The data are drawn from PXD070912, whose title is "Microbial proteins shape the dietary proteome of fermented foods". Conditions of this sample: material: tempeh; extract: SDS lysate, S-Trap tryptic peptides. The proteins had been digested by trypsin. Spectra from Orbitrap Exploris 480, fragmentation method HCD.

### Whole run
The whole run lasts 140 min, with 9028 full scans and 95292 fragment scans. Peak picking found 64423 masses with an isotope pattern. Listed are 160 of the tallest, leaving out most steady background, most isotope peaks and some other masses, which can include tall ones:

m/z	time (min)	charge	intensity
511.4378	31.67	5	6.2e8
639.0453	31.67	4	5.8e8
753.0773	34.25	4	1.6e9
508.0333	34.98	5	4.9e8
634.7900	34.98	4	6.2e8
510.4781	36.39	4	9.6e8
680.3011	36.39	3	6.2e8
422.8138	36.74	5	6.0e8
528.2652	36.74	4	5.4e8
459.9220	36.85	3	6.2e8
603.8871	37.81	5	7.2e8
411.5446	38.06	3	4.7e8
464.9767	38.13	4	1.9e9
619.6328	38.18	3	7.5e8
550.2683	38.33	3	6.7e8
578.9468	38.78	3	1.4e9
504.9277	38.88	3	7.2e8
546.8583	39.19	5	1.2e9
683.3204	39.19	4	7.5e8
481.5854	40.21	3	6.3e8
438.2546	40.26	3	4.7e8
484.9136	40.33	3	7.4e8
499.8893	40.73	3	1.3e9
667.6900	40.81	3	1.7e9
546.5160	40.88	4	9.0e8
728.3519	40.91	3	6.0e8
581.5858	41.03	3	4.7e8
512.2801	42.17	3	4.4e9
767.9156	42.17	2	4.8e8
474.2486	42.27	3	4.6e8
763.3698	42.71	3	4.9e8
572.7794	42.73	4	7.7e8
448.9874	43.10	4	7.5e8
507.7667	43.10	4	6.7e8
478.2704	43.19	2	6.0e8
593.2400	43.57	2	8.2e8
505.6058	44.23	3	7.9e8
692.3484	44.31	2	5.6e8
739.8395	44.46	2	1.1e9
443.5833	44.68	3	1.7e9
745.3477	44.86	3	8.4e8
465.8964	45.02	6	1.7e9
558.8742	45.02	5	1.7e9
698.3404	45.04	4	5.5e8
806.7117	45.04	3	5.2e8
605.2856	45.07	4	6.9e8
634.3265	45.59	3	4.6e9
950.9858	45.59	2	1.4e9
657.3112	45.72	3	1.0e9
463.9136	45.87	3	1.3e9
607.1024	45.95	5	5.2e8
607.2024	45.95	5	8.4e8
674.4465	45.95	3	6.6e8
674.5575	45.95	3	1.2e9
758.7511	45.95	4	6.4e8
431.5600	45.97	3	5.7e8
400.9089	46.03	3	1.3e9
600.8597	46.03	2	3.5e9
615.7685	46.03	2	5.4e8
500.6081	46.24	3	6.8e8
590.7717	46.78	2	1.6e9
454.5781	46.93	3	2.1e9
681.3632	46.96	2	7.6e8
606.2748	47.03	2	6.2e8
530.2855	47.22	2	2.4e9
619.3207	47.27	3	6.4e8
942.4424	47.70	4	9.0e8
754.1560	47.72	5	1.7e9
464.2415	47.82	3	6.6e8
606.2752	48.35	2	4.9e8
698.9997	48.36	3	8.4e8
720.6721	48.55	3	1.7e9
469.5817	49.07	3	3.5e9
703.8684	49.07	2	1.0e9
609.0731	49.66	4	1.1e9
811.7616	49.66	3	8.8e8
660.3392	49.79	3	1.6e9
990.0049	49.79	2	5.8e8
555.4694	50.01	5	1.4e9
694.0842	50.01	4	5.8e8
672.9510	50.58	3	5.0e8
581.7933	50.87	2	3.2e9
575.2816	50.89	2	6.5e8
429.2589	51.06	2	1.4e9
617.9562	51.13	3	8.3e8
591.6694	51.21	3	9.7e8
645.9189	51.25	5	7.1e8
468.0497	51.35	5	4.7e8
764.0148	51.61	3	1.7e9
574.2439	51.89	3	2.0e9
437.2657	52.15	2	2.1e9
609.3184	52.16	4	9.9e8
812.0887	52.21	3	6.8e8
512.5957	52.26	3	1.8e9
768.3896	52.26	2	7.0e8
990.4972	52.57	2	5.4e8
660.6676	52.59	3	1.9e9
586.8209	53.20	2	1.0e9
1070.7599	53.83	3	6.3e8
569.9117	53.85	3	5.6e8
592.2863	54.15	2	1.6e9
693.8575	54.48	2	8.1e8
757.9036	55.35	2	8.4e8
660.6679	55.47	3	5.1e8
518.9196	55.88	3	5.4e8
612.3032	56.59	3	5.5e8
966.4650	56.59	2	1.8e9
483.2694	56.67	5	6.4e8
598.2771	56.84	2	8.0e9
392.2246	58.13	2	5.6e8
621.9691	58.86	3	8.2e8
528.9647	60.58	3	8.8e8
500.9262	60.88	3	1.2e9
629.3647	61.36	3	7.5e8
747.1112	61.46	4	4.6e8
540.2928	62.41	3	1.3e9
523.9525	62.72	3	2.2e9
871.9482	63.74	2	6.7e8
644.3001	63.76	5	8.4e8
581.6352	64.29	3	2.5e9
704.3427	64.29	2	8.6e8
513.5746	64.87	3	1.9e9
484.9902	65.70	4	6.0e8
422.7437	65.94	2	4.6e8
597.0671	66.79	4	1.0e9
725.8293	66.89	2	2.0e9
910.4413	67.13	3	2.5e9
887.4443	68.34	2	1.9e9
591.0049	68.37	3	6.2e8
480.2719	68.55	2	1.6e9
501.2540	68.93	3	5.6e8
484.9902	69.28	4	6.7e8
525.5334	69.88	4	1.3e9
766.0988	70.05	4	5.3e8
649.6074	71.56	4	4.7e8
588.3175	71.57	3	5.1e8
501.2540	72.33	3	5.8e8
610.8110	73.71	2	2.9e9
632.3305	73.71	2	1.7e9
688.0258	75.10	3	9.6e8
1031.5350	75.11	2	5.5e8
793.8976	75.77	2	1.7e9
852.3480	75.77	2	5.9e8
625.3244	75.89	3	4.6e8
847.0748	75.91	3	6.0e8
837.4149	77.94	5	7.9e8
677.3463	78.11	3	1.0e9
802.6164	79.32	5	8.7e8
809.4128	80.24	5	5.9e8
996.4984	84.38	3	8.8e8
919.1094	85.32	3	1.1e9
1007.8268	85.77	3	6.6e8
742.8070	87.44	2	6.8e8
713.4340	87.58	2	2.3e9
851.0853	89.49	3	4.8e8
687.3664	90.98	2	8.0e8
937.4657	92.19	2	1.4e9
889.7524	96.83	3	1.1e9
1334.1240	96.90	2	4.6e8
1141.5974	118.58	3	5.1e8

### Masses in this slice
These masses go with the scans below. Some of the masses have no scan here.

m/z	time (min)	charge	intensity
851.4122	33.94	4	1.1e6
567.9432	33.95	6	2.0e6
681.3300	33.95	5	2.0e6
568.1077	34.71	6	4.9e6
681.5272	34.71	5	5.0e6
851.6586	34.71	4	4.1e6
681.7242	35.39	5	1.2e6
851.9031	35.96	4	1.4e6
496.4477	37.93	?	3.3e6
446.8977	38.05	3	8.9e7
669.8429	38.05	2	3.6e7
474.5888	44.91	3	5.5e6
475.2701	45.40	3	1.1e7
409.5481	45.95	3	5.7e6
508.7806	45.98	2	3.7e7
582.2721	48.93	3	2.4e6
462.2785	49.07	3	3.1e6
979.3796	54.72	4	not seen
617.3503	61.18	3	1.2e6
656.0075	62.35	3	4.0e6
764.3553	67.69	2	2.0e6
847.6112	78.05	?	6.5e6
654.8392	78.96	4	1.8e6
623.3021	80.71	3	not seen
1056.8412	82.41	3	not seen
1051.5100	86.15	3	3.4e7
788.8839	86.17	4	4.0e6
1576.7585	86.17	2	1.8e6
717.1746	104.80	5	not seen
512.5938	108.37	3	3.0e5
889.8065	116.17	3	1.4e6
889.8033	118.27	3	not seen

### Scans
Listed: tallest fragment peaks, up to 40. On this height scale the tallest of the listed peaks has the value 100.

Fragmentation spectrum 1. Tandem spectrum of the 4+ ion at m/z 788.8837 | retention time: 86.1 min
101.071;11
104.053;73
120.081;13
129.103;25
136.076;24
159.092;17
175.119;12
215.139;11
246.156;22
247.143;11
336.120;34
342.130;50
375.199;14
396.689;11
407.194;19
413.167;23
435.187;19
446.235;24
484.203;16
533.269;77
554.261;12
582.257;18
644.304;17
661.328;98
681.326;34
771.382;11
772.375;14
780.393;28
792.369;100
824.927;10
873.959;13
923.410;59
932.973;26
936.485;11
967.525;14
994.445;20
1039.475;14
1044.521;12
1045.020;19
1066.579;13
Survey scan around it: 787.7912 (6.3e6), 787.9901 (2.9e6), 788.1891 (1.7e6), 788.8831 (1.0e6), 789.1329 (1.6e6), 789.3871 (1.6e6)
What each peak is:
792.369: y7
661.328: y6
533.269: y5
104.053: Imm-M
923.410: y8
342.130: int(PED)
681.326: b6
336.120: b3
780.393: b7
446.235: y4
136.076: Imm-Y
413.167: int(APED)
246.156: y2
994.445: y9
407.194: a4
435.187: b4
1045.020: b20++ 13C
582.257: b5
644.304: y6-NH3
484.203: int(PEDAA)
375.199: y3
1039.475: b10
120.081: Imm-F
873.959: b17++
175.119: y1
1044.521: b20++
554.261: a5
101.071: Imm-Q
396.689: y7++
247.143: int(VF)
Peptide: YGDVFVVSGDLAQKPVAPEDAAMMQSAEAR, probability 0.99

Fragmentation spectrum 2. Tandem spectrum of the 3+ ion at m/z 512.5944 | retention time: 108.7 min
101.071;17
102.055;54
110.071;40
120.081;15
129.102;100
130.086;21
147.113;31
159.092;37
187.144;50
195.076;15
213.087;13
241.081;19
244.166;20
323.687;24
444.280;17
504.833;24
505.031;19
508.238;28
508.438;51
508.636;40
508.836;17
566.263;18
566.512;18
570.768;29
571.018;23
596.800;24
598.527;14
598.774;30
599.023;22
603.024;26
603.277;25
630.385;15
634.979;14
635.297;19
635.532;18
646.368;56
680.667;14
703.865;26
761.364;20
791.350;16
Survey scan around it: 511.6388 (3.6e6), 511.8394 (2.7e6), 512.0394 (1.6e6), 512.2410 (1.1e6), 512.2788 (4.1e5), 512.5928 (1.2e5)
What each peak is: none made
Peptide: no confident match

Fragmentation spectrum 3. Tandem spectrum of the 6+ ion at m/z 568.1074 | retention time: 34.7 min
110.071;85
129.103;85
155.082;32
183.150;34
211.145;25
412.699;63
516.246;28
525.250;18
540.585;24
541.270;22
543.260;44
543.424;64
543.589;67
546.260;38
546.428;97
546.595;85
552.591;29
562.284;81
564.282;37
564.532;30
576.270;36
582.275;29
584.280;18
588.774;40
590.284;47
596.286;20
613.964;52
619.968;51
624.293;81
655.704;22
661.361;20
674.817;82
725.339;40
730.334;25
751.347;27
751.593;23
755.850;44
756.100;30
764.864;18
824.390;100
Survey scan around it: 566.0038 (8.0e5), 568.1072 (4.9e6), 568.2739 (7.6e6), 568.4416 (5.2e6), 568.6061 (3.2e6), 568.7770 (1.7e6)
What each peak is:
824.390: y7
110.071: Imm-H
129.103: y1-H2O
674.817: y12++
624.293: y11++
412.699: y7++
619.968: b19+++
588.774: y10++
725.339: y13++
183.150: a2
516.246: y14+++
211.145: b2
541.270: y4
596.286: b18+++
764.864: y14-H2O++
Peptide: LPGVGGGNN[+0.9840]NKEHAHTTTAPTTATNHPADQHEK, probability 0.25 or LPGVGGGN[+0.9840]NNKEHAHTTTAPTTATNHPADQHEK, probability 0.25 or LPGVGGGNNN[+0.9840]KEHAHTTTAPTTATNHPADQHEK, probability 0.25 or LPGVGGGNNNKEHAHTTTAPTTATNHPADQHEK picked at isotope +1, probability 0.05 or anything else, probability 0.20

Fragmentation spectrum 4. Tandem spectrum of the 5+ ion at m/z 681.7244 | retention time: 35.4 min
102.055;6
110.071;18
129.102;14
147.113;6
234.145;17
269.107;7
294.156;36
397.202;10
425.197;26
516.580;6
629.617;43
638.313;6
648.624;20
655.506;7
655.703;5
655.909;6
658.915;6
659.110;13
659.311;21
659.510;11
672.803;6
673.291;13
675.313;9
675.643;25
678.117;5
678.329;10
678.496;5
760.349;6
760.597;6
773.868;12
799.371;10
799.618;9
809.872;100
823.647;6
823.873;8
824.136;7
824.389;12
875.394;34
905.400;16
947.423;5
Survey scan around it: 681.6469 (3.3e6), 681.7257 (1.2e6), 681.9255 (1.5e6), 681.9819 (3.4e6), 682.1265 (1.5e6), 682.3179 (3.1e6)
What each peak is:
659.311: y32^5 13C
110.071: Imm-H
129.102: y1-H2O
659.110: y32^5
773.868: y14++
824.389: y7
659.510: y32^5 13C2
678.329: precursor-NH3^5
102.055: Imm-E
147.113: y1
678.117: precursor-H2O^5
Peptide: LPGVGGGN[+0.9840]N[+0.9840]NKEHAHTTTAPTTATNHPADQHEK, probability 0.10 or LPGVGGGN[+0.9840]NN[+0.9840]KEHAHTTTAPTTATNHPADQHEK, probability 0.10 or LPGVGGGNN[+0.9840]N[+0.9840]KEHAHTTTAPTTATNHPADQHEK, probability 0.10 or LPGVGGGN[+0.9840]NNKEHAHTTTAPTTATNHPADQHEK picked at isotope +1, probability 0.05 or anything else, probability 0.65

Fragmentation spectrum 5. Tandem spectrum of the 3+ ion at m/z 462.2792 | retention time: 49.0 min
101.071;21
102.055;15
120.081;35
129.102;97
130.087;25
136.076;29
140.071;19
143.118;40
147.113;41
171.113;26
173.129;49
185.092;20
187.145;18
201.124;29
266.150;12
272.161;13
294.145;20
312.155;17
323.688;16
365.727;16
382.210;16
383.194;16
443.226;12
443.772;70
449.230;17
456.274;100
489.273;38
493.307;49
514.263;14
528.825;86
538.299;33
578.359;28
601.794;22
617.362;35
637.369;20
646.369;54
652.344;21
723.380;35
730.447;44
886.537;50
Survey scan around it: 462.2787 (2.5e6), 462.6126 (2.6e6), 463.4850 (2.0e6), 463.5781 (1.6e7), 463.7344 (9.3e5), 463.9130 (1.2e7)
What each peak is:
456.274: precursor-H2O+++
129.102: y1-H2O
528.825: y10++
443.772: y8++
886.537: y8
173.129: int(TV-CO)
493.307: y9++
730.447: y6
147.113: y1
143.118: int(VA-CO)
617.362: y5
538.299: b6-H2O
201.124: int(TV)
578.359: y11++
171.113: int(VA)
130.087: y1-NH3
101.071: a1
637.369: b7-H2O
312.155: b3-NH3
383.194: b4-NH3
365.727: y6++
382.210: b4-H2O
102.055: Imm-E
272.161: int(TVA)
Peptide: QTVAVGVIKNVEK, probability 0.99

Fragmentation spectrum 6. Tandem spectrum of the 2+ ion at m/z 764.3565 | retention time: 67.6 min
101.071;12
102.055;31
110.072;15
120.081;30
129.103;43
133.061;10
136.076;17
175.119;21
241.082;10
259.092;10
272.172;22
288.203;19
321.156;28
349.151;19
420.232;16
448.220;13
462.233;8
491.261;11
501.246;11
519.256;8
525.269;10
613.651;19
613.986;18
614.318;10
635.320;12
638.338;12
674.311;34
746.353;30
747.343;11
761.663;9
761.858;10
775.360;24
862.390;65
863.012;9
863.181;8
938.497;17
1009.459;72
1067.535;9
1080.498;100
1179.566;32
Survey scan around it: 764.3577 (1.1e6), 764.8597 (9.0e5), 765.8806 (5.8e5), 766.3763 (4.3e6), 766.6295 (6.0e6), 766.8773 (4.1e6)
What each peak is:
1080.498: y10
1009.459: y9
862.390: y8
674.311: y6
1179.566: y11
102.055: Imm-E
120.081: Imm-F
321.156: a4
775.360: y7
175.119: y1
349.151: b4
448.220: b5
501.246: b6-H2O
491.261: a6
462.233: y4
519.256: b6
Peptide: GSGFVAFSTPDEASR, probability 0.99

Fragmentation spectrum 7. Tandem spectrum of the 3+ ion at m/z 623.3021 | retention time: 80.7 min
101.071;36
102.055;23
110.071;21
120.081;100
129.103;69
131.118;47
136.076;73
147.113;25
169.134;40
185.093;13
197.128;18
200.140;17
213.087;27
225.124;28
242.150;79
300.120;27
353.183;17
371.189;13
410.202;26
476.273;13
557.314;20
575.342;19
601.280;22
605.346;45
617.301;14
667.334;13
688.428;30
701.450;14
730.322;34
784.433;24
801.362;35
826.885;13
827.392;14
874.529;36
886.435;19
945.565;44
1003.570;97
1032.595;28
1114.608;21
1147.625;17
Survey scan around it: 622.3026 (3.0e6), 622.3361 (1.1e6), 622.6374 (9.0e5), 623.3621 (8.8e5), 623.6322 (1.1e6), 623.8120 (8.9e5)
What each peak is:
120.081: Imm-F
136.076: Imm-Y
129.103: y1-H2O
101.071: a1
801.362: y6
730.322: y5
147.113: y1
102.055: Imm-E
601.280: y4
886.435: b8-NH3
200.140: a2
Peptide: QVVKDFADYAEFC[+57.0215]FK picked at isotope +1, probability 0.80 or anything else, probability 0.20

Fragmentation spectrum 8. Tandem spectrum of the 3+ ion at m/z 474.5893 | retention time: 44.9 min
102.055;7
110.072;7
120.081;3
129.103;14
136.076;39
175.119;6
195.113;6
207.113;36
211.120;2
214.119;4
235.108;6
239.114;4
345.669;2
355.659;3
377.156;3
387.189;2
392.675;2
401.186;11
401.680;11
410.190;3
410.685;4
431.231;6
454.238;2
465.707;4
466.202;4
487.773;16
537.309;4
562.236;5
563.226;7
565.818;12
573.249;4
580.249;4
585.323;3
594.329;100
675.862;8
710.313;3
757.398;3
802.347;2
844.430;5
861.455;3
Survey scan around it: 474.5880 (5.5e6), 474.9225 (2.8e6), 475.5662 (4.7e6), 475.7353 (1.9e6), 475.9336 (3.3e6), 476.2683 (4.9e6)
What each peak is:
594.329: y12++
136.076: Imm-Y
207.113: a2
487.773: y9++
565.818: y11++
675.862: y13++
102.055: Imm-E
431.231: y8++
235.108: b2
175.119: y1
844.430: y8-NH3
214.119: int(GGV)
537.309: y10++
861.455: y8
757.398: y7-NH3
585.323: y12-H2O++
Peptide: AYGGVLSGSAVRER, probability 0.99

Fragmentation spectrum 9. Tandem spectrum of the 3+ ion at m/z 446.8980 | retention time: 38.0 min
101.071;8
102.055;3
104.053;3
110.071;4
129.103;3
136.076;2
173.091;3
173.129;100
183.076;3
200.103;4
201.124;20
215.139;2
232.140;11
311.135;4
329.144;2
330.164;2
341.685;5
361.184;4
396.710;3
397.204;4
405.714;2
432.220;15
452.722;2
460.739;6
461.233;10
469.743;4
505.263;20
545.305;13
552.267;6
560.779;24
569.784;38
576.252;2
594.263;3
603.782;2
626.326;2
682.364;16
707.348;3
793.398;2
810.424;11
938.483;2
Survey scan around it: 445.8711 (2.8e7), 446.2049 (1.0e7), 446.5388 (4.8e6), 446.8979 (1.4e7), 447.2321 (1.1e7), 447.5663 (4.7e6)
What each peak is:
173.129: a2
569.784: y10++
560.779: y10-H2O++
505.263: y9++
201.124: b2
682.364: y6
432.220: y4
545.305: y5
232.140: y2
810.424: y7
461.233: y8-NH3++
101.071: Imm-Q
460.739: y8-H2O++
341.685: y6++
397.204: y7-NH3++
200.103: int(AQ)
110.071: Imm-H
311.135: int(EAQ-H2O)
361.184: y3
469.743: y8++
102.055: Imm-E
396.710: y7-H2O++
405.714: y7++
626.326: y11++
938.483: y8
793.398: y7-NH3
330.164: b3
329.144: int(EAQ)
Peptide: SLEAQQHLAEGR, probability 0.99

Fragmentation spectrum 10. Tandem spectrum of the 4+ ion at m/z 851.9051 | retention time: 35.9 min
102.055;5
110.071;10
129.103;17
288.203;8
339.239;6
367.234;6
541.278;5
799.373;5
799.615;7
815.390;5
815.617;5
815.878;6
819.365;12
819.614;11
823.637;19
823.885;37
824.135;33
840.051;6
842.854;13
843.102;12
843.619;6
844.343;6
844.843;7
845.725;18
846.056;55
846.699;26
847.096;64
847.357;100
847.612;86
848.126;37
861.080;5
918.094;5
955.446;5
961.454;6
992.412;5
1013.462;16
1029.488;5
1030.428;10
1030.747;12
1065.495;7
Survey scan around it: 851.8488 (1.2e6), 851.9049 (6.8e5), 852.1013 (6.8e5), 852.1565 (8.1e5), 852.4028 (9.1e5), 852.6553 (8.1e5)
What each peak is: none made
Peptide: unidentified

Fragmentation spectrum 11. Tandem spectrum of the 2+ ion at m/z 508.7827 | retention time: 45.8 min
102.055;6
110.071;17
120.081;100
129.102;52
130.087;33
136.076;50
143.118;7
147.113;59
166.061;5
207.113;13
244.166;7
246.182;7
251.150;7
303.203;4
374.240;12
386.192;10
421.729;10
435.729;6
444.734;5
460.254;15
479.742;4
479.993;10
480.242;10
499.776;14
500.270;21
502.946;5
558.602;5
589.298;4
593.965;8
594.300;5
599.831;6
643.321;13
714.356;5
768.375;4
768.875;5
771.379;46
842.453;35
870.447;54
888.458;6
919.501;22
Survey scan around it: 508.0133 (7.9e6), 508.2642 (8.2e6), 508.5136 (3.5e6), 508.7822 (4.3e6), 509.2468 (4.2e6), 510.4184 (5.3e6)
What each peak is:
147.113: y1
870.447: b8
129.102: y1-H2O
136.076: Imm-Y
771.379: b7
842.453: a8
130.087: y1-NH3
919.501: y8
500.270: precursor-NH3++
460.254: y8++
499.776: precursor-H2O++
643.321: b5
374.240: y4
386.192: b7++
246.182: y2
102.055: Imm-E
435.729: b8++
714.356: b6
303.203: y3
Peptide: PPRYEAGVK, probability 0.99

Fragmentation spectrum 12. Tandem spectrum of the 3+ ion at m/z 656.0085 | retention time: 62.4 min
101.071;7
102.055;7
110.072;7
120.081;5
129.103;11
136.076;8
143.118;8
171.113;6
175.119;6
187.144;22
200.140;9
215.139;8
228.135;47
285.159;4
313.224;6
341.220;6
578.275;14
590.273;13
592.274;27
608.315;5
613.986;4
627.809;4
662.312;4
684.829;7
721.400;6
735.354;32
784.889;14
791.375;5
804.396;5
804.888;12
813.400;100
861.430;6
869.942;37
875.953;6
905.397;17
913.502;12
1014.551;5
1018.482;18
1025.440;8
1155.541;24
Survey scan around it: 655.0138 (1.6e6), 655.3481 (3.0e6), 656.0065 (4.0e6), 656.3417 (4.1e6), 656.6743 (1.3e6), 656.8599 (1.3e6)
What each peak is:
813.400: y14++
228.135: b3
869.942: y15++
735.354: y12++
1155.541: y9
1018.482: y8
905.397: y7
784.889: y13++
578.275: y9++
804.888: y14-NH3++
200.140: a3
143.118: int(GI-CO)
110.072: Imm-H
684.829: y11++
102.055: Imm-E
101.071: Imm-Q
313.224: a4
175.119: y1
171.113: int(GI)
341.220: b4
861.430: y15-NH3++
804.396: y14-H2O++
662.312: y5
627.809: y10++
Peptide: GGILGVTNVHLNEEETQR, probability 0.99

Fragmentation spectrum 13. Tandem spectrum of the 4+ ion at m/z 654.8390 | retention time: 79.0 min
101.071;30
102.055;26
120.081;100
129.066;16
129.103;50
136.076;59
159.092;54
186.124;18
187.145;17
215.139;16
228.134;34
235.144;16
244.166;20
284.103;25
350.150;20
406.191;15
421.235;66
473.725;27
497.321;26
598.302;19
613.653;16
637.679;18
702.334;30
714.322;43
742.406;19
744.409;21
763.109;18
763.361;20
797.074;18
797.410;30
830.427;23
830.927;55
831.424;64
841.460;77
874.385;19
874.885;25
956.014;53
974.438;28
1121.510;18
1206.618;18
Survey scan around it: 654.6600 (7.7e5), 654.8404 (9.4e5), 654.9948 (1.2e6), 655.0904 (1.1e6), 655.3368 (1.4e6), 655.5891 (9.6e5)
What each peak is:
120.081: Imm-F
841.460: y14-H2O++
136.076: Imm-Y
159.092: Imm-W
956.014: y16++
129.103: y1-H2O
228.134: b3
797.410: y19+++ 13C
101.071: a2
102.055: Imm-E
497.321: y4
350.150: int(YW)
244.166: y2
742.406: y6
637.679: y16+++
797.074: y19+++
187.145: int(LT-CO)
129.066: b2
215.139: int(LT)
Peptide: GAVYWEPNKPLTIEEFNMPRPK, probability 0.90

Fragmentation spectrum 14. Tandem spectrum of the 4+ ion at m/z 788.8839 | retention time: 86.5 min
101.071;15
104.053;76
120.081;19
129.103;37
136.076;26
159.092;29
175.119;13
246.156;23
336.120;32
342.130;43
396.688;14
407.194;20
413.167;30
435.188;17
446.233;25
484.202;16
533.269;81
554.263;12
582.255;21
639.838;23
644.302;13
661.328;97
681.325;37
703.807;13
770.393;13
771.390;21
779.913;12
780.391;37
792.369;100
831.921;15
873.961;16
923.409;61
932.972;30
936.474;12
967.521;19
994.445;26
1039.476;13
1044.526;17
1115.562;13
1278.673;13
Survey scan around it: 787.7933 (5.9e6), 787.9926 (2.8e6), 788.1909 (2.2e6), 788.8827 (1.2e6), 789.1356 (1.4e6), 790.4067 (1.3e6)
The same precursor as scan 1 and at about the same time. The peaks in common include scan 1's y2, y4, y5, y6, y7, y7++, y8 and y9.
What each peak is:
792.369: y7
661.328: y6
533.269: y5
104.053: Imm-M
923.409: y8
342.130: int(PED)
780.391: b7
681.325: b6
336.120: b3
413.167: int(APED)
994.445: y9
136.076: Imm-Y
446.233: y4
246.156: y2
582.255: b5
407.194: a4
120.081: Imm-F
435.188: b4
1044.526: b20++
873.961: b17++
484.202: int(PEDAA)
101.071: Imm-Q
396.688: y7++
703.807: y13++
1039.476: b10
644.302: y6-NH3
175.119: y1
1115.562: b22++
554.263: a5
Peptide: YGDVFVVSGDLAQKPVAPEDAAMMQSAEAR, probability 0.99

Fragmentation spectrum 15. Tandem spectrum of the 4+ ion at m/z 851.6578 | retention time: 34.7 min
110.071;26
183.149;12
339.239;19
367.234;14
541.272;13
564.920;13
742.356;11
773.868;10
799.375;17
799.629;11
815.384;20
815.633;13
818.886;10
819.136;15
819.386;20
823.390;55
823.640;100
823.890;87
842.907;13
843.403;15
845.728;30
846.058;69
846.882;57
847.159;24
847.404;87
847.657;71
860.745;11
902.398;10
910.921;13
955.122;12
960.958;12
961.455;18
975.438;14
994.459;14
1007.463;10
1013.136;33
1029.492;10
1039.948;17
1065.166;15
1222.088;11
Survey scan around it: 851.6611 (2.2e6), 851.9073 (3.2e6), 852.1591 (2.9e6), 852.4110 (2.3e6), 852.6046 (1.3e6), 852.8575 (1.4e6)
What each peak is:
823.640: y32++++ 13C
823.890: y32++++ 13C2
847.404: precursor-NH3++++
847.657: precursor-NH3++++ 13C
823.390: y32++++
1013.136: y29+++
110.071: Imm-H
847.159: precursor-H2O++++
339.239: a4
961.455: y8
843.403: b17++
1065.166: y31+++
367.234: b4
541.272: y4
183.149: a2
960.958: y18++
955.122: b29+++
860.745: b26+++
742.356: b15++
1222.088: b25++
773.868: y14++
1029.492: y19++
Peptide: LPGVGGGN[+0.9840]NNKEHAHTTTAPTTATNHPADQHEK, probability 0.30 or LPGVGGGNN[+0.9840]NKEHAHTTTAPTTATNHPADQHEK, probability 0.30 or LPGVGGGNNN[+0.9840]KEHAHTTTAPTTATNHPADQHEK, probability 0.25 or anything else, probability 0.15

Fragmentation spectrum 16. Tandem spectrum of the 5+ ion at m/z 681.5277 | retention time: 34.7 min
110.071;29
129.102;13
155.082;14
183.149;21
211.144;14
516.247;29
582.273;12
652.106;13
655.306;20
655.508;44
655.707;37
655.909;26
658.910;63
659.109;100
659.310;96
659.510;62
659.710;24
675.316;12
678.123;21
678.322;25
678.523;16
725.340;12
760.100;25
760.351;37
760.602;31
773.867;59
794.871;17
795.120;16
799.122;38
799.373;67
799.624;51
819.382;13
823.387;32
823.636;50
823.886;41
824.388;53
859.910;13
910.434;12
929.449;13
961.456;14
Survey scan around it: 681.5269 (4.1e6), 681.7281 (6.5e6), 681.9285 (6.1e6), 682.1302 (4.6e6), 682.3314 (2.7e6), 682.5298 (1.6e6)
What each peak is:
659.109: y32^5 13C
659.310: y32^5 13C2
658.910: y32^5
659.510: y32^5 13C3
773.867: y14++
824.388: y7
110.071: Imm-H
516.247: y14+++
678.322: precursor-NH3^5 13C
183.149: a2
678.123: precursor-NH3^5
678.523: precursor-NH3^5 13C2
211.144: b2
961.456: y8
129.102: y1-H2O
859.910: y16++
929.449: b19++
910.434: y17++
725.340: y13++
Peptide: LPGVGGGNN[+0.9840]NKEHAHTTTAPTTATNHPADQHEK, probability 0.20 or LPGVGGGN[+0.9840]NNKEHAHTTTAPTTATNHPADQHEK, probability 0.20 or LPGVGGGNNN[+0.9840]KEHAHTTTAPTTATNHPADQHEK, probability 0.20 or anything else, probability 0.40

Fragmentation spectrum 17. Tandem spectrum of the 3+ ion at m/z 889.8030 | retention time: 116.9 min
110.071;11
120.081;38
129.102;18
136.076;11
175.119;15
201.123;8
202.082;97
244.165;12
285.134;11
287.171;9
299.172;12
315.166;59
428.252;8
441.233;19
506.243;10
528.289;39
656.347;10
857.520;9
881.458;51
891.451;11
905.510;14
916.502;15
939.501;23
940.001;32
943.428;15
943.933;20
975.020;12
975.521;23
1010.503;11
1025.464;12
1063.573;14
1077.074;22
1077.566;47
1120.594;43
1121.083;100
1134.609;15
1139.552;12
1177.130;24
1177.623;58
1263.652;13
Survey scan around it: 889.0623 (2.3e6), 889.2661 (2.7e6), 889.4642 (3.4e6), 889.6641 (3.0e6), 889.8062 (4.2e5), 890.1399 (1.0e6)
What each peak is:
202.082: b2
315.166: b3
1177.623: y21++ 13C
1077.566: y19++ 13C
120.081: Imm-F
940.001: y16++ 13C
1177.130: y21++
975.521: y17++ 13C
939.501: y16++
1077.074: y19++
1134.609: y10
175.119: y1
916.502: y8
1063.573: y9
1263.652: y11
975.020: y17++
287.171: a3
201.123: int(LS)
428.252: b4
Peptide: SNILSGFAPEFLKEAFGVNMQIVR, probability 0.90

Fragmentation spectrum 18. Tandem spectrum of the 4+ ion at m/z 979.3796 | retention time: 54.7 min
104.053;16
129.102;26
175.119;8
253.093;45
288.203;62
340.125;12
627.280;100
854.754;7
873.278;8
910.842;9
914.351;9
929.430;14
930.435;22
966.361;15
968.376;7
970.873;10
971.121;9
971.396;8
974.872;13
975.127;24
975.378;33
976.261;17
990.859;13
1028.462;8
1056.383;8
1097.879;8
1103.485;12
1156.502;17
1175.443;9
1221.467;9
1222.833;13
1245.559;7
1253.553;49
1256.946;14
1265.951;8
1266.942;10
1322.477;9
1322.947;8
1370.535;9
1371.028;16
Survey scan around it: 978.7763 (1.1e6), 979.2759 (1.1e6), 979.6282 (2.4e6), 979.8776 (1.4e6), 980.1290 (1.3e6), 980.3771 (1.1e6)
What each peak is:
627.280: y10++
288.203: y2
1253.553: y10
253.093: b2
975.378: precursor-NH3++++ 13C
975.127: precursor-NH3++++
1156.502: y9
104.053: Imm-M
1371.028: y22++ 13C
1256.946: b22-H2O++
990.859: b17++
974.872: precursor-H2O++++
340.125: b3
910.842: b16++
1175.443: b11
1322.477: b23-H2O++
1221.467: y31+++
1370.535: y22++
1265.951: b22++
1322.947: b23-NH3++
1056.383: b18++
175.119: y1
Peptide: DHSSSDDESSKPC[+57.0215]C[+57.0215]DLC[+57.0215]MC[+57.0215]TASMPPQC[+57.0215]HC[+57.0215]ADIR, probability 0.90

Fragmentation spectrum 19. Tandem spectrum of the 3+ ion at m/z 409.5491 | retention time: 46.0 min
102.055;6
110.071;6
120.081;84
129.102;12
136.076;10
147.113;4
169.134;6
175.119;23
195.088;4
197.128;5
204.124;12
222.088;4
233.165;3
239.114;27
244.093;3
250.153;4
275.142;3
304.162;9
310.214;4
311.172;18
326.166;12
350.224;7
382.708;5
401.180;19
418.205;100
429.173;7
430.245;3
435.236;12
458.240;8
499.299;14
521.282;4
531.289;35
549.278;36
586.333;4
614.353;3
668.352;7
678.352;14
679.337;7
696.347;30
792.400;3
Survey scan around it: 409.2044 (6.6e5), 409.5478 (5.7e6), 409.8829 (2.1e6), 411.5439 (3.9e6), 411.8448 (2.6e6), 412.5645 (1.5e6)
What each peak is:
418.205: y3
120.081: Imm-F
549.278: b5
531.289: y4
696.347: b6
239.114: b2
175.119: y1
401.180: y3-NH3
311.172: int(PVN)
678.352: y5
435.236: b4
304.162: y2
458.240: int(PVNF)
668.352: a6
110.071: Imm-H
102.055: Imm-E
169.134: int(PV-CO)
197.128: int(PV)
521.282: a5
792.400: y6
275.142: b5++
244.093: int(NE)
Peptide: THPVNFLNER, probability 0.99

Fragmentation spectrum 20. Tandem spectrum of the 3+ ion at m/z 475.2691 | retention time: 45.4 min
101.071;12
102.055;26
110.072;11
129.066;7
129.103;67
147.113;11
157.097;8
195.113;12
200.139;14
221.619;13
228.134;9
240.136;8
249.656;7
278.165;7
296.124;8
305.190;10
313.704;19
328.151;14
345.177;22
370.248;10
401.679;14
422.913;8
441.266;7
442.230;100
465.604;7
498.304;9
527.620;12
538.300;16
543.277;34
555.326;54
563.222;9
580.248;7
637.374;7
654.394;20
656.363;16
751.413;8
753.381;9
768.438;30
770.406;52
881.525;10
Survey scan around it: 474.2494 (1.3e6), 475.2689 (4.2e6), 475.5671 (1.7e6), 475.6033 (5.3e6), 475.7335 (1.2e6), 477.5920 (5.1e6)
What each peak is:
442.230: b4
129.103: y1-H2O
543.277: b5
768.438: y6
656.363: b6
101.071: Imm-Q
147.113: y1
881.525: y7
751.413: y6-NH3
441.266: y7++
Peptide: LQ[+0.9840]AQTLSSRKYK, probability 0.20 or LQAQ[+0.9840]TLSSRKYK, probability 0.10 or anything else, probability 0.70

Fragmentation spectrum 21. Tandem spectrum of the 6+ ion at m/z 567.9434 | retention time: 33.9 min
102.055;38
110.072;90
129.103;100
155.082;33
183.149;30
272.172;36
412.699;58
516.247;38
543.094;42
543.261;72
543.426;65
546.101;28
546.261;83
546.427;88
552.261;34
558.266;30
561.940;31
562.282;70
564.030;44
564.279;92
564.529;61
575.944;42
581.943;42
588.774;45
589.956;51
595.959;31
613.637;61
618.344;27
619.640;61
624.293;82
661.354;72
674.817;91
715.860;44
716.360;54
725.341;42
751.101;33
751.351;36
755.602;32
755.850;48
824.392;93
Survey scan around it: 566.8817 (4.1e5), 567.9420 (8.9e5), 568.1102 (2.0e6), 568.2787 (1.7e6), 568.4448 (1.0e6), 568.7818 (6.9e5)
What each peak is:
129.103: y1-H2O
824.392: y7
674.817: y12++
110.072: Imm-H
624.293: y11++
562.282: b17+++
619.640: b19+++
412.699: y7++
588.774: y10++
725.341: y13++
102.055: Imm-E
516.247: y14+++
595.959: b18+++
183.149: a2
Peptide: LPGVGGGNNNKEHAHTTTAPTTATNHPADQHEK, probability 0.90

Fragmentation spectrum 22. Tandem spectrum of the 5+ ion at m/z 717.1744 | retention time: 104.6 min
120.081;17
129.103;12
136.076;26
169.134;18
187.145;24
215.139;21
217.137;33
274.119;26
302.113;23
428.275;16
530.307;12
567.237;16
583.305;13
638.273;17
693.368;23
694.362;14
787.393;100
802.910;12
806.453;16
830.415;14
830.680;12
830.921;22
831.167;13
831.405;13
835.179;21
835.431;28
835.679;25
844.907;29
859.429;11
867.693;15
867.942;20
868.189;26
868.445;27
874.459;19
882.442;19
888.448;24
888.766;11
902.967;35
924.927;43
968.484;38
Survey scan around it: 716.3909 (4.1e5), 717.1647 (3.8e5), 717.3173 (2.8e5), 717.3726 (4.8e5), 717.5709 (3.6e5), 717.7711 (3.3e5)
What each peak is:
136.076: Imm-Y
888.448: b24+++
693.368: y6
120.081: Imm-F
806.453: y7
530.307: y5
859.429: b23+++
Peptide: LSAQYGSLRKN[-17.0265]AM[+15.9949]FVPHYTLNANSIIYALNGR, probability 0.10 or LSAQYGSLRKNAM[+15.9949]FVPHYTLN[-17.0265]ANSIIYALNGR, probability 0.10 or LSAQYGSLRKNAM[+15.9949]FVPHYTLNAN[-17.0265]SIIYALNGR, probability 0.10 or anything else, probability 0.70

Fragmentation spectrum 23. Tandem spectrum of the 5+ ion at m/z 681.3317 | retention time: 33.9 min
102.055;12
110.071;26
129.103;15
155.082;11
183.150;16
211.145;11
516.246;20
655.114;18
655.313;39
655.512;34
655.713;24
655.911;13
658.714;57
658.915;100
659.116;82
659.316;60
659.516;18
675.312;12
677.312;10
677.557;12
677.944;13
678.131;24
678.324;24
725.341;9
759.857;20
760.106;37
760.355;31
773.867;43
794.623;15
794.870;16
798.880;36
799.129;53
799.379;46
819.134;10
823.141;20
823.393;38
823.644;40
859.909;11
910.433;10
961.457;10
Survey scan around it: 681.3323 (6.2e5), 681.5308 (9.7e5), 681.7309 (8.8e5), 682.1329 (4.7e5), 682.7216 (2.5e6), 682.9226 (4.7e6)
What each peak is:
658.915: y32^5 13C
659.116: y32^5 13C2
659.316: y32^5 13C3
658.714: y32^5
773.867: y14++
110.071: Imm-H
516.246: y14+++
183.150: a2
129.103: y1-H2O
102.055: Imm-E
211.145: b2
859.909: y16++
910.433: y17++
961.457: y8
725.341: y13++
Peptide: LPGVGGGNNNKEHAHTTTAPTTATNHPADQHEK, probability 0.60 or anything else, probability 0.40

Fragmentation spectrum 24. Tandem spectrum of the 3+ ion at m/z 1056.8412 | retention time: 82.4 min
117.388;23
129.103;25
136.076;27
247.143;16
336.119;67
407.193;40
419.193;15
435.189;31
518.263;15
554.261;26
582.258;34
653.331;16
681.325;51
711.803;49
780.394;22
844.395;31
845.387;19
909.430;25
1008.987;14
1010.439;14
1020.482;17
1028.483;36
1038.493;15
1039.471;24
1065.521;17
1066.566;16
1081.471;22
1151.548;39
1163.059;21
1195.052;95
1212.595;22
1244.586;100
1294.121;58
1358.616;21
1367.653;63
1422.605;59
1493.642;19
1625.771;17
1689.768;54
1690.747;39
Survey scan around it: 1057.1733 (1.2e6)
Compared with scan 14, this peptide measures about 16.00 Da heavier. Recurring here: that scan's b3, b4, b5, b6, b7 and b10. Moved by the same mass, divided by the ion's charge: that scan's y9 to 1010.439, y13++ to 711.803.
What each peak is:
1244.586: y24++
1195.052: y23++
336.119: b3
1367.653: y26++
1422.605: y13
1294.121: y25++
1689.768: y16
681.325: b6
711.803: y13++
407.193: a4
1151.548: y22++
582.258: b5
435.189: b4
136.076: Imm-Y
554.261: a5
909.430: y17++
1039.471: b10
780.394: b7
1081.471: y10
1212.595: y24-CH4SO++
1163.059: y23-CH4SO++
845.387: y16++
1493.642: y14
1065.521: y20++
1625.771: y16-CH4SO
653.331: a6
247.143: int(VF)
419.193: int(GDVF)
1008.987: y19++
1010.439: y9
Peptide: YGDVFVVSGDLAQKPVAPEDAAMM[+15.9949]QSAEAR, probability 0.55 or YGDVFVVSGDLAQKPVAPEDAAM[+15.9949]MQSAEAR, probability 0.35

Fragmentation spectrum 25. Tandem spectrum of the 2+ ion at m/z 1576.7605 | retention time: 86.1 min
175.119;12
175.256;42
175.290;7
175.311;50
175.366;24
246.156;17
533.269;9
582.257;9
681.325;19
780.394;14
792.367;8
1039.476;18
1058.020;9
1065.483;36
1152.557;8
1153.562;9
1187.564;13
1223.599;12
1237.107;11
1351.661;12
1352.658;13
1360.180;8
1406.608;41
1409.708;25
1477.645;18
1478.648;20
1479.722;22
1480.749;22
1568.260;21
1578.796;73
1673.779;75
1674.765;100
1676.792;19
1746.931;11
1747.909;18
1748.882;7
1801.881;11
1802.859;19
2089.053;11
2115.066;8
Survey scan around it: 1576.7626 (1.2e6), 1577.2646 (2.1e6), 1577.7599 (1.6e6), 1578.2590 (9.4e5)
The same neutral mass as scan 14, in a different charge state and at about the same time. Recurring here: that scan's b5, b6, b7, b10, y1, y2, y5 and y7.
What each peak is:
1673.779: y16
1406.608: y13
1065.483: y10
1478.648: y14 13C
681.325: b6
1477.645: y14
1039.476: b10
246.156: y2
780.394: b7
1352.658: b13 13C
1351.661: b13
1223.599: b12
175.119: y1
582.257: b5
1153.562: b11 13C
533.269: y5
1152.557: b11
792.367: y7
Peptide: YGDVFVVSGDLAQKPVAPEDAAMMQSAEAR, probability 0.99

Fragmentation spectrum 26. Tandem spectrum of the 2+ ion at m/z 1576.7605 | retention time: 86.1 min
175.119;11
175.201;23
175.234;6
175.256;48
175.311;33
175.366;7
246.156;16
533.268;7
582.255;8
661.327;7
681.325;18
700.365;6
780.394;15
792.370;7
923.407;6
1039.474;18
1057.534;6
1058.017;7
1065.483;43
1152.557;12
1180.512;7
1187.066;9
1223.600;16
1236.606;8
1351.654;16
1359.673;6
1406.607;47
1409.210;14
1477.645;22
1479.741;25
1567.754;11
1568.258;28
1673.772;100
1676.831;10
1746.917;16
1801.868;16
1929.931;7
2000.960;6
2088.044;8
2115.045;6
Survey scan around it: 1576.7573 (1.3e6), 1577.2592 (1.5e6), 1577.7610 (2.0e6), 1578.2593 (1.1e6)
Same precursor as scan 25 and at about the same time. The peaks in common include scan 25's y1, y2, y5, y7, y10, y13, y14 and y16.
What each peak is:
1673.772: y16
1406.607: y13
1065.483: y10
1568.258: precursor-NH3++
1479.741: b14
1477.645: y14
681.325: b6
1039.474: b10
246.156: y2
1351.654: b13
1746.917: b17
1801.868: y17
1223.600: b12
780.394: b7
1409.210: y27++
1152.557: b11
175.119: y1
1567.754: precursor-H2O++
1187.066: y23++
2088.044: b20
582.255: b5
1236.606: y24++
661.327: y6
792.370: y7
1180.512: y11
1929.931: y18
533.268: y5
1359.673: y26++
923.407: y8
1057.534: y20++
2000.960: y19
Peptide: YGDVFVVSGDLAQKPVAPEDAAMMQSAEAR, probability 0.99

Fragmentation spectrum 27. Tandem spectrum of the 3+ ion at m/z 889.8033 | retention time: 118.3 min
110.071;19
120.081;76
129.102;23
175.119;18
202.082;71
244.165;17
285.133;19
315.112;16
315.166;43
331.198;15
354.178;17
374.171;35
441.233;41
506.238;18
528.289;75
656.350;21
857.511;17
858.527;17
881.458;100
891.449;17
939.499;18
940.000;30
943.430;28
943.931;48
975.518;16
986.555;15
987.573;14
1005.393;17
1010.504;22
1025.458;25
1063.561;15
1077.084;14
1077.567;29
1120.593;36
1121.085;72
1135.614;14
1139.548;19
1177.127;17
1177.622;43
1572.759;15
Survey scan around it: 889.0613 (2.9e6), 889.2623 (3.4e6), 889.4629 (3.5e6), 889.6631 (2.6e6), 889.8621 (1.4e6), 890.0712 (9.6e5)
The same precursor as scan 17. Shared peaks include scan 17's b2, b3, y1, y9, y16++ and y21++.
What each peak is:
120.081: Imm-F
202.082: b2
315.166: b3
1177.622: y21++ 13C
1120.593: y20++
374.171: int(PEF)
940.000: y16++ 13C
175.119: y1
939.499: y16++
1177.127: y21++
1063.561: y9
Peptide: SNILSGFAPEFLKEAFGVNMQIVR, probability 0.90

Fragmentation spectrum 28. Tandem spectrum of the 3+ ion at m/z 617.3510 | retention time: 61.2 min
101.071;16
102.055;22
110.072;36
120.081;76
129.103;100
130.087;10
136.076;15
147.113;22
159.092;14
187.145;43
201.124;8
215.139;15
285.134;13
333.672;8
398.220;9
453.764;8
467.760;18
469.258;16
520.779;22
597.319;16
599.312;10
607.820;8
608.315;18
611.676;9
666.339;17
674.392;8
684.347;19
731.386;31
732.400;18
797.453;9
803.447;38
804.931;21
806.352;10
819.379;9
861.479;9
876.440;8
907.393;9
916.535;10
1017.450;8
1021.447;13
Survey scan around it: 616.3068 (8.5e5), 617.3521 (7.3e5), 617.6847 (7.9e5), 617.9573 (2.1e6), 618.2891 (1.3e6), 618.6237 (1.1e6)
What each peak is:
129.103: y1-H2O
803.447: y8
110.072: Imm-H
147.113: y1
804.931: y15++
467.760: b8++
916.535: y9
130.087: y1-NH3
797.453: b7
861.479: y16++
611.676: precursor-NH3+++
Peptide: KIVNLDNHIALAC[+57.0215]AGLK, probability 0.90
Probably co-isolated: HFLAQSFNTNEDTAEK [z=3] - b2 285.134, b3 398.220, b4 469.258, b5 597.319, b6 684.347, y7 806.352, y9 1021.447

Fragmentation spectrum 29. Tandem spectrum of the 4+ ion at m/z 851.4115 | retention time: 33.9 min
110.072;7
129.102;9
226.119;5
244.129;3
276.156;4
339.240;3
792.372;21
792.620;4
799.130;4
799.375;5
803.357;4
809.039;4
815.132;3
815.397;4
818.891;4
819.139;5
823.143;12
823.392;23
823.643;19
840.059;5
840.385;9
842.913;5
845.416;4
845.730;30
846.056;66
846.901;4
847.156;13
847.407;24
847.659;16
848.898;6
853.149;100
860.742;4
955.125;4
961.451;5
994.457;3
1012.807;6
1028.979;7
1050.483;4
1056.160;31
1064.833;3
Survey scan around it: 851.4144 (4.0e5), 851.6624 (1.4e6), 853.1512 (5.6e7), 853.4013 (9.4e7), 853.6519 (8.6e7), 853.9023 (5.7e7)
What each peak is:
847.407: precursor-NH3++++ 13C
823.392: y32++++ 13C
823.643: y32++++ 13C2
847.659: precursor-NH3++++ 13C2
847.156: precursor-NH3++++
823.143: y32++++
129.102: y1-H2O
110.072: Imm-H
1012.807: y29+++
961.451: y8
842.913: b17++
846.901: precursor-H2O++++
276.156: y2
1064.833: y31+++
Peptide: LPGVGGGNNNKEHAHTTTAPTTATNHPADQHEK, probability 0.60 or anything else, probability 0.40

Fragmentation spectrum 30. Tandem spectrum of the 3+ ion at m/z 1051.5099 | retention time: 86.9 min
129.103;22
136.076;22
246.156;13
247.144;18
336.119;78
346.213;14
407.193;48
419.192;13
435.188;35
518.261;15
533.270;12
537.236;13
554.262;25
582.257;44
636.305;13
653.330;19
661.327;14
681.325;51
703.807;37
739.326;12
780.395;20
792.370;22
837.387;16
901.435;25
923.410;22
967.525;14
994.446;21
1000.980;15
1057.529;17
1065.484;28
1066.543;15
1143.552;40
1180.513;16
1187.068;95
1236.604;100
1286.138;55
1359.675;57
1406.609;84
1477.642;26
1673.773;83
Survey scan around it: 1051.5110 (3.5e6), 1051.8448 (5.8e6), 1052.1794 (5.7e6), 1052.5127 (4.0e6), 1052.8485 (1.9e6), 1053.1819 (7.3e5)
The same neutral mass as scan 14, in a different charge state and at about the same time. The peaks in common include scan 14's b7, y2, y5, y6, y7, y8, y9 and y13++.
What each peak is:
1236.604: y24++
1187.068: y23++
1406.609: y13
1673.773: y16
336.119: b3
1359.675: y26++
1286.138: y25++
681.325: b6
407.193: a4
582.257: b5
1143.552: y22++
703.807: y13++
435.188: b4
1065.484: y10
1477.642: y14
901.435: y17++
554.262: a5
136.076: Imm-Y
792.370: y7
923.410: y8
994.446: y9
780.395: b7
653.330: a6
247.144: int(VF)
1057.529: y20++
1180.513: y11
837.387: y16++
1000.980: y19++
661.327: y6
346.213: int(VFV)
246.156: y2
419.192: int(GDVF)
739.326: y14++
533.270: y5
Peptide: YGDVFVVSGDLAQKPVAPEDAAMMQSAEAR, probability 0.99

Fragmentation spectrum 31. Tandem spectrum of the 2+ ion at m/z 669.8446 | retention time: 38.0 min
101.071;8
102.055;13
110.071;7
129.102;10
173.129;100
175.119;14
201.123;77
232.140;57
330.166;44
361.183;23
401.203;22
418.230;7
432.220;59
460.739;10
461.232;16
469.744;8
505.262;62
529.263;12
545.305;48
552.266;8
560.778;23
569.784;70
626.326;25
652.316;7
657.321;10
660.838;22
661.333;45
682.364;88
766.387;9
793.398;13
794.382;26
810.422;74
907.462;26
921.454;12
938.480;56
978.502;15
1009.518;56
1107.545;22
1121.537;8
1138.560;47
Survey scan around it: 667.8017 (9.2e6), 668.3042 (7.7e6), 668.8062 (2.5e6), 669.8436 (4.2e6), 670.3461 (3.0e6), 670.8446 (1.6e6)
The same neutral mass as scan 9, at another charge and at about the same time. Recurring here: that scan's y5, y6, y7, y8, y8++, y9++, y10++ and y11++.
What each peak is:
173.129: a2
682.364: y6
201.123: b2
810.422: y7
569.784: y10++
505.262: y9++
432.220: y4
232.140: y2
1009.518: y9
938.480: y8
545.305: y5
1138.560: y10
661.333: precursor-NH3++
330.166: b3
907.462: b8
794.382: b7
626.326: y11++
560.778: y10-H2O++
361.183: y3
660.838: precursor-H2O++
401.203: b4
1107.545: b10
461.232: y8-NH3++
978.502: b9
175.119: y1
793.398: y7-NH3
102.055: Imm-E
529.263: b5
921.454: y8-NH3
460.739: y8-H2O++
657.321: b6
766.387: a7
101.071: Imm-Q
469.744: y8++
1121.537: y10-NH3
110.071: Imm-H
Peptide: SLEAQQHLAEGR, probability 0.99

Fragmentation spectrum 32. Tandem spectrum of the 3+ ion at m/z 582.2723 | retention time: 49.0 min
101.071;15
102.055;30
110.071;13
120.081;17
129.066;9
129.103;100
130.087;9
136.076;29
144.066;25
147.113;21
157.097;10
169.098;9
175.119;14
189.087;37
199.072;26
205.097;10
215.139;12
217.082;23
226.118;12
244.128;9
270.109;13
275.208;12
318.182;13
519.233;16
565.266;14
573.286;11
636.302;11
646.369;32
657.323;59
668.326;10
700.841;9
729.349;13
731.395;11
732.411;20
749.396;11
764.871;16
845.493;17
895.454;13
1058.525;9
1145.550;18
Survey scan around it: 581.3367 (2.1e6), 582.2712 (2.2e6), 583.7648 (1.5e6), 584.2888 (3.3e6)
What each peak is:
129.103: y1-H2O
657.323: y11++
189.087: a2
136.076: Imm-Y
199.072: b2-H2O
217.082: b2
147.113: y1
1145.550: y9
764.871: y14++
101.071: int(AG-CO)
729.349: y13++
270.109: b3-H2O
895.454: y7
275.208: y2
668.326: y5
130.087: y1-NH3
169.098: int(PA)
700.841: y12++
129.066: int(AG)
1058.525: y8
244.128: y4-H2O++
Peptide: DTAGSPASYNLYDDKK, probability 0.99

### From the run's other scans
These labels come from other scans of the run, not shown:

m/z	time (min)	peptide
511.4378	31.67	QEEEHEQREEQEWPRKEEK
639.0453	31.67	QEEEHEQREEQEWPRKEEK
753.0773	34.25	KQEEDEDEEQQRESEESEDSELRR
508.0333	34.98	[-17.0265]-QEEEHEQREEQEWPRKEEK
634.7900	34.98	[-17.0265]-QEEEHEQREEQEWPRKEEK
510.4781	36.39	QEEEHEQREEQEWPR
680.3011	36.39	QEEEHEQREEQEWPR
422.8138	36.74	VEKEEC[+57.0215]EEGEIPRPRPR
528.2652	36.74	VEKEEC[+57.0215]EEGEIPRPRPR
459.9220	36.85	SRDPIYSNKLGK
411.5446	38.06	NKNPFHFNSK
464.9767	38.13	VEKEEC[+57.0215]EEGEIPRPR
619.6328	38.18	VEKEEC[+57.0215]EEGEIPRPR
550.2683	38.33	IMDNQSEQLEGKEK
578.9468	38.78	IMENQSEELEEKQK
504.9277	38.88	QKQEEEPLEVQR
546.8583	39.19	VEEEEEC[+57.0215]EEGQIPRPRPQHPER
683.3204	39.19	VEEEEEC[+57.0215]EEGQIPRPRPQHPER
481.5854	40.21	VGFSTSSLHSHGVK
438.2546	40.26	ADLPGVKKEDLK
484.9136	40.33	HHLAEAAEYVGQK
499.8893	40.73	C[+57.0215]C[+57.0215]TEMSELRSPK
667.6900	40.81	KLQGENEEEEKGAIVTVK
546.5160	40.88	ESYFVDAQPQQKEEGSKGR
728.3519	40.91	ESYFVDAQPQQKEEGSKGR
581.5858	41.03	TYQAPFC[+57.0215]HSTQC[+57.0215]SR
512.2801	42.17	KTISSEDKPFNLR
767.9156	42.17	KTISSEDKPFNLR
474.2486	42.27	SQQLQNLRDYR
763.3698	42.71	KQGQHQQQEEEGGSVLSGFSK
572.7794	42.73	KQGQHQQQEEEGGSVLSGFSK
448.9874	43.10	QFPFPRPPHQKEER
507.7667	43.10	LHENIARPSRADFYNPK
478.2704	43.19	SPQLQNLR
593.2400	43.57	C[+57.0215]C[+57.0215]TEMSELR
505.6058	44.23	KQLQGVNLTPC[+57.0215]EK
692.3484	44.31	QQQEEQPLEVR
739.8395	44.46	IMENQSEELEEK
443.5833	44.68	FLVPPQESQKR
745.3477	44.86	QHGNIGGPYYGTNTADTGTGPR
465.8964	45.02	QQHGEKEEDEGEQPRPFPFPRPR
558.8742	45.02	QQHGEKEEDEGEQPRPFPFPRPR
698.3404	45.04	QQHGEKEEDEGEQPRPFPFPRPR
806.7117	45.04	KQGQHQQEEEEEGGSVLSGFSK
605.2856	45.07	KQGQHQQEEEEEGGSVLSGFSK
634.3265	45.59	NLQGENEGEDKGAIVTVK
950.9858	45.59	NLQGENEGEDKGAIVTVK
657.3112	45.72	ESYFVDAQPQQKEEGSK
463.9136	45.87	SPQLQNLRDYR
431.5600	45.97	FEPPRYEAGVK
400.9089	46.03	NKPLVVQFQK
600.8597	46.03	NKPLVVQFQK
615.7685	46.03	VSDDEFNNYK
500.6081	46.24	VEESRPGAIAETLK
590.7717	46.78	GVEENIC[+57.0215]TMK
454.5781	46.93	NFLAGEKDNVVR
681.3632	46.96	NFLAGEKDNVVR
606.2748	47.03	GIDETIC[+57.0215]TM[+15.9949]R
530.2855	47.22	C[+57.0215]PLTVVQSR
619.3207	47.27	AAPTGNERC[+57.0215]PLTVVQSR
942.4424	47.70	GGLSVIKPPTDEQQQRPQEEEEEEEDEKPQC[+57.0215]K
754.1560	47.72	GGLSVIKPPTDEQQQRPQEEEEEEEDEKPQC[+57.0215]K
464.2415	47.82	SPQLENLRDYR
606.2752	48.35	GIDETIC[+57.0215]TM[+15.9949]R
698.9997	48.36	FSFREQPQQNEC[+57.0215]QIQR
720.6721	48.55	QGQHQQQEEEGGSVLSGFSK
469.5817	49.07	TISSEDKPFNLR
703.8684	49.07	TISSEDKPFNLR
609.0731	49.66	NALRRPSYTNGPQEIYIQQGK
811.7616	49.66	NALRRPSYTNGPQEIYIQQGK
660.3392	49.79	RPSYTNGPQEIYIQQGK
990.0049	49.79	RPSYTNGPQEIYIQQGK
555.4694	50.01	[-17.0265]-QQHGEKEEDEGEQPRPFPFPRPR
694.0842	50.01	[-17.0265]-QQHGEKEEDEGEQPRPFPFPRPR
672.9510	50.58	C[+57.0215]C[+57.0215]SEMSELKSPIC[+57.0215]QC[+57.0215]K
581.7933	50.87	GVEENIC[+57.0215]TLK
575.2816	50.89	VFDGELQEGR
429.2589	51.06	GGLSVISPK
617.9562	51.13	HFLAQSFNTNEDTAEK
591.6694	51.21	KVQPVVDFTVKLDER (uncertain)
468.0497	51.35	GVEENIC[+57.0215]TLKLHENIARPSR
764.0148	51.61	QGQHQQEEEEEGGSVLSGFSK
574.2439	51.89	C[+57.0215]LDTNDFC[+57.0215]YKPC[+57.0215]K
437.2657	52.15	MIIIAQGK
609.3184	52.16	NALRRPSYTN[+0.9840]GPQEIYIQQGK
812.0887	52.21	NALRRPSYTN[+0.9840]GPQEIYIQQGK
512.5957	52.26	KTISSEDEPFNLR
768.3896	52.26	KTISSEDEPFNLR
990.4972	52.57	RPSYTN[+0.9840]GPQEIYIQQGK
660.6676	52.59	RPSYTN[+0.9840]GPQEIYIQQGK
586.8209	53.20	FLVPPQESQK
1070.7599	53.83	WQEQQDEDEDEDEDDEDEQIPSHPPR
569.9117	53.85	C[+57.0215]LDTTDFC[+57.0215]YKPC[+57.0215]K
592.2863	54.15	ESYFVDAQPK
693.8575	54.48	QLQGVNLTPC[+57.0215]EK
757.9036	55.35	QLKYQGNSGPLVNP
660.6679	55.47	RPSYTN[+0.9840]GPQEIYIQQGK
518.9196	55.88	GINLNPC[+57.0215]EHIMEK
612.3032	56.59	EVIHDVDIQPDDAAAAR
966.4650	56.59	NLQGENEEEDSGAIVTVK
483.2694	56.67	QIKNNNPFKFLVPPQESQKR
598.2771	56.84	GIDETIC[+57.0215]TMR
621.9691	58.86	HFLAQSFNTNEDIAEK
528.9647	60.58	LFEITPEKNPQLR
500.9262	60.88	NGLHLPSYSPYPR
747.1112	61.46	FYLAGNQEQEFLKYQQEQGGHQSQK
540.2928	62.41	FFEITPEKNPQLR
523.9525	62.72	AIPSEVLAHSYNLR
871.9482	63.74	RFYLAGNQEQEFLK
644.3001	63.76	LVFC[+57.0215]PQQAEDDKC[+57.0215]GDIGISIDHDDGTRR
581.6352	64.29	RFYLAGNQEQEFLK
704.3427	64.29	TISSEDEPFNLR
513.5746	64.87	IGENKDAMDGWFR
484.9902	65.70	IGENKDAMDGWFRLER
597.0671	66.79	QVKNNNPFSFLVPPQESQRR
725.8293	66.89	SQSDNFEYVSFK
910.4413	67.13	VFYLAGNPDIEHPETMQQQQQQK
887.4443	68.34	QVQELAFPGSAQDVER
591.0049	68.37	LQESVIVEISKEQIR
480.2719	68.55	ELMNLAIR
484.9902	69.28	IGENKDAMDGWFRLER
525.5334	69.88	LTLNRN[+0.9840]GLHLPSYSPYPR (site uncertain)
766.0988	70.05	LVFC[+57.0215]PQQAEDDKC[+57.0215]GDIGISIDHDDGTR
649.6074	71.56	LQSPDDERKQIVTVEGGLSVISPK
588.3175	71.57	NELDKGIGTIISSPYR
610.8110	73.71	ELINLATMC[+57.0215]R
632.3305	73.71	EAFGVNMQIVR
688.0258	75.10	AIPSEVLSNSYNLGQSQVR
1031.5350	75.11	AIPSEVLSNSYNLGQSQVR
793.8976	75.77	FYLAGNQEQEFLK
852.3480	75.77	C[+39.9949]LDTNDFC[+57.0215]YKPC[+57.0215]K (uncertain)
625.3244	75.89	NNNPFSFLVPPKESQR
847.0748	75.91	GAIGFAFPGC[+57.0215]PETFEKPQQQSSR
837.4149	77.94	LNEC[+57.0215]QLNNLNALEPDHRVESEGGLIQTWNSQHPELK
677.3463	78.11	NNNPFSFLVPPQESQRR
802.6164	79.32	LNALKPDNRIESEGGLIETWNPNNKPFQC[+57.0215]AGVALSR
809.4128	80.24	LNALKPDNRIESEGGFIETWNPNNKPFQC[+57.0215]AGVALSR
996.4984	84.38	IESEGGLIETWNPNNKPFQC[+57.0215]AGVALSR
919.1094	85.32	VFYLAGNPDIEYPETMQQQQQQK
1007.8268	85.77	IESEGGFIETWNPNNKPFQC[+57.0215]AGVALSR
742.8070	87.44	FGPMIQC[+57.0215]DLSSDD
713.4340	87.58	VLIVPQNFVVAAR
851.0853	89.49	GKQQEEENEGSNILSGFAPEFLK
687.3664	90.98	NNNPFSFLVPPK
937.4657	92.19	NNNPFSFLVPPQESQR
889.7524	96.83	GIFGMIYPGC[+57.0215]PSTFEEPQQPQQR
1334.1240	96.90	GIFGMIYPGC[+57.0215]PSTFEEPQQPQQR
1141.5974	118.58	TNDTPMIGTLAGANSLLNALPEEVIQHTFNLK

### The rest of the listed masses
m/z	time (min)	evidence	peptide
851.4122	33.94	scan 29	LPGVGGGNNNKEHAHTTTAPTTATNHPADQHEK (uncertain)
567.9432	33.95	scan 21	LPGVGGGNNNKEHAHTTTAPTTATNHPADQHEK
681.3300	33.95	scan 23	LPGVGGGNNNKEHAHTTTAPTTATNHPADQHEK (uncertain)
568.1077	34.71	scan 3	LPGVGGGNN[+0.9840]NKEHAHTTTAPTTATNHPADQHEK (only a guess)
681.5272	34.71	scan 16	LPGVGGGNN[+0.9840]NKEHAHTTTAPTTATNHPADQHEK (only a guess)
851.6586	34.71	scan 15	LPGVGGGN[+0.9840]NNKEHAHTTTAPTTATNHPADQHEK (site uncertain)
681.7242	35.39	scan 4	LPGVGGGN[+0.9840]N[+0.9840]NKEHAHTTTAPTTATNHPADQHEK (only a guess)
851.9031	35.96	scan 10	unknown
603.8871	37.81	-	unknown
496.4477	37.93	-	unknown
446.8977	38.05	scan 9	SLEAQQHLAEGR
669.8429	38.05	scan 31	SLEAQQHLAEGR
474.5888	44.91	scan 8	AYGGVLSGSAVRER
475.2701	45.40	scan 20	LQ[+0.9840]AQTLSSRKYK (only a guess)
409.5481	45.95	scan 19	THPVNFLNER
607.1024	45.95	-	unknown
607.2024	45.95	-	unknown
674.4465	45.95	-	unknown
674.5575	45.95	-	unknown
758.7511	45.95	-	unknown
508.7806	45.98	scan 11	PPRYEAGVK
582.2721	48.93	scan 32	DTAGSPASYNLYDDKK
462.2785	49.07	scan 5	QTVAVGVIKNVEK
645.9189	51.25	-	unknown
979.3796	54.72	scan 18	DHSSSDDESSKPC[+57.0215]C[+57.0215]DLC[+57.0215]MC[+57.0215]TASMPPQC[+57.0215]HC[+57.0215]ADIR
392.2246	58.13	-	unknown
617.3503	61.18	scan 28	KIVNLDNHIALAC[+57.0215]AGLK
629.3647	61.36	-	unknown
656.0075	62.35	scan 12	GGILGVTNVHLNEEETQR
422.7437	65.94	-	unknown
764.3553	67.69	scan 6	GSGFVAFSTPDEASR
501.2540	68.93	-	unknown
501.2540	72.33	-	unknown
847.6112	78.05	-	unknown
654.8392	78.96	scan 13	GAVYWEPNKPLTIEEFNMPRPK
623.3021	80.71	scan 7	QVVKDFADYAEFC[+57.0215]FK picked at isotope +1 (uncertain)
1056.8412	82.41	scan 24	YGDVFVVSGDLAQKPVAPEDAAMM[+15.9949]QSAEAR (site uncertain)
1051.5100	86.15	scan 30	YGDVFVVSGDLAQKPVAPEDAAMMQSAEAR
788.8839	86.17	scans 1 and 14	YGDVFVVSGDLAQKPVAPEDAAMMQSAEAR
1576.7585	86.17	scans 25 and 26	YGDVFVVSGDLAQKPVAPEDAAMMQSAEAR
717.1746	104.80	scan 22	LSAQYGSLRKN[-17.0265]AM[+15.9949]FVPHYTLNANSIIYALNGR (only a guess)
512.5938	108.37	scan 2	unknown
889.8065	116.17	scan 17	SNILSGFAPEFLKEAFGVNMQIVR
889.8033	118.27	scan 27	SNILSGFAPEFLKEAFGVNMQIVR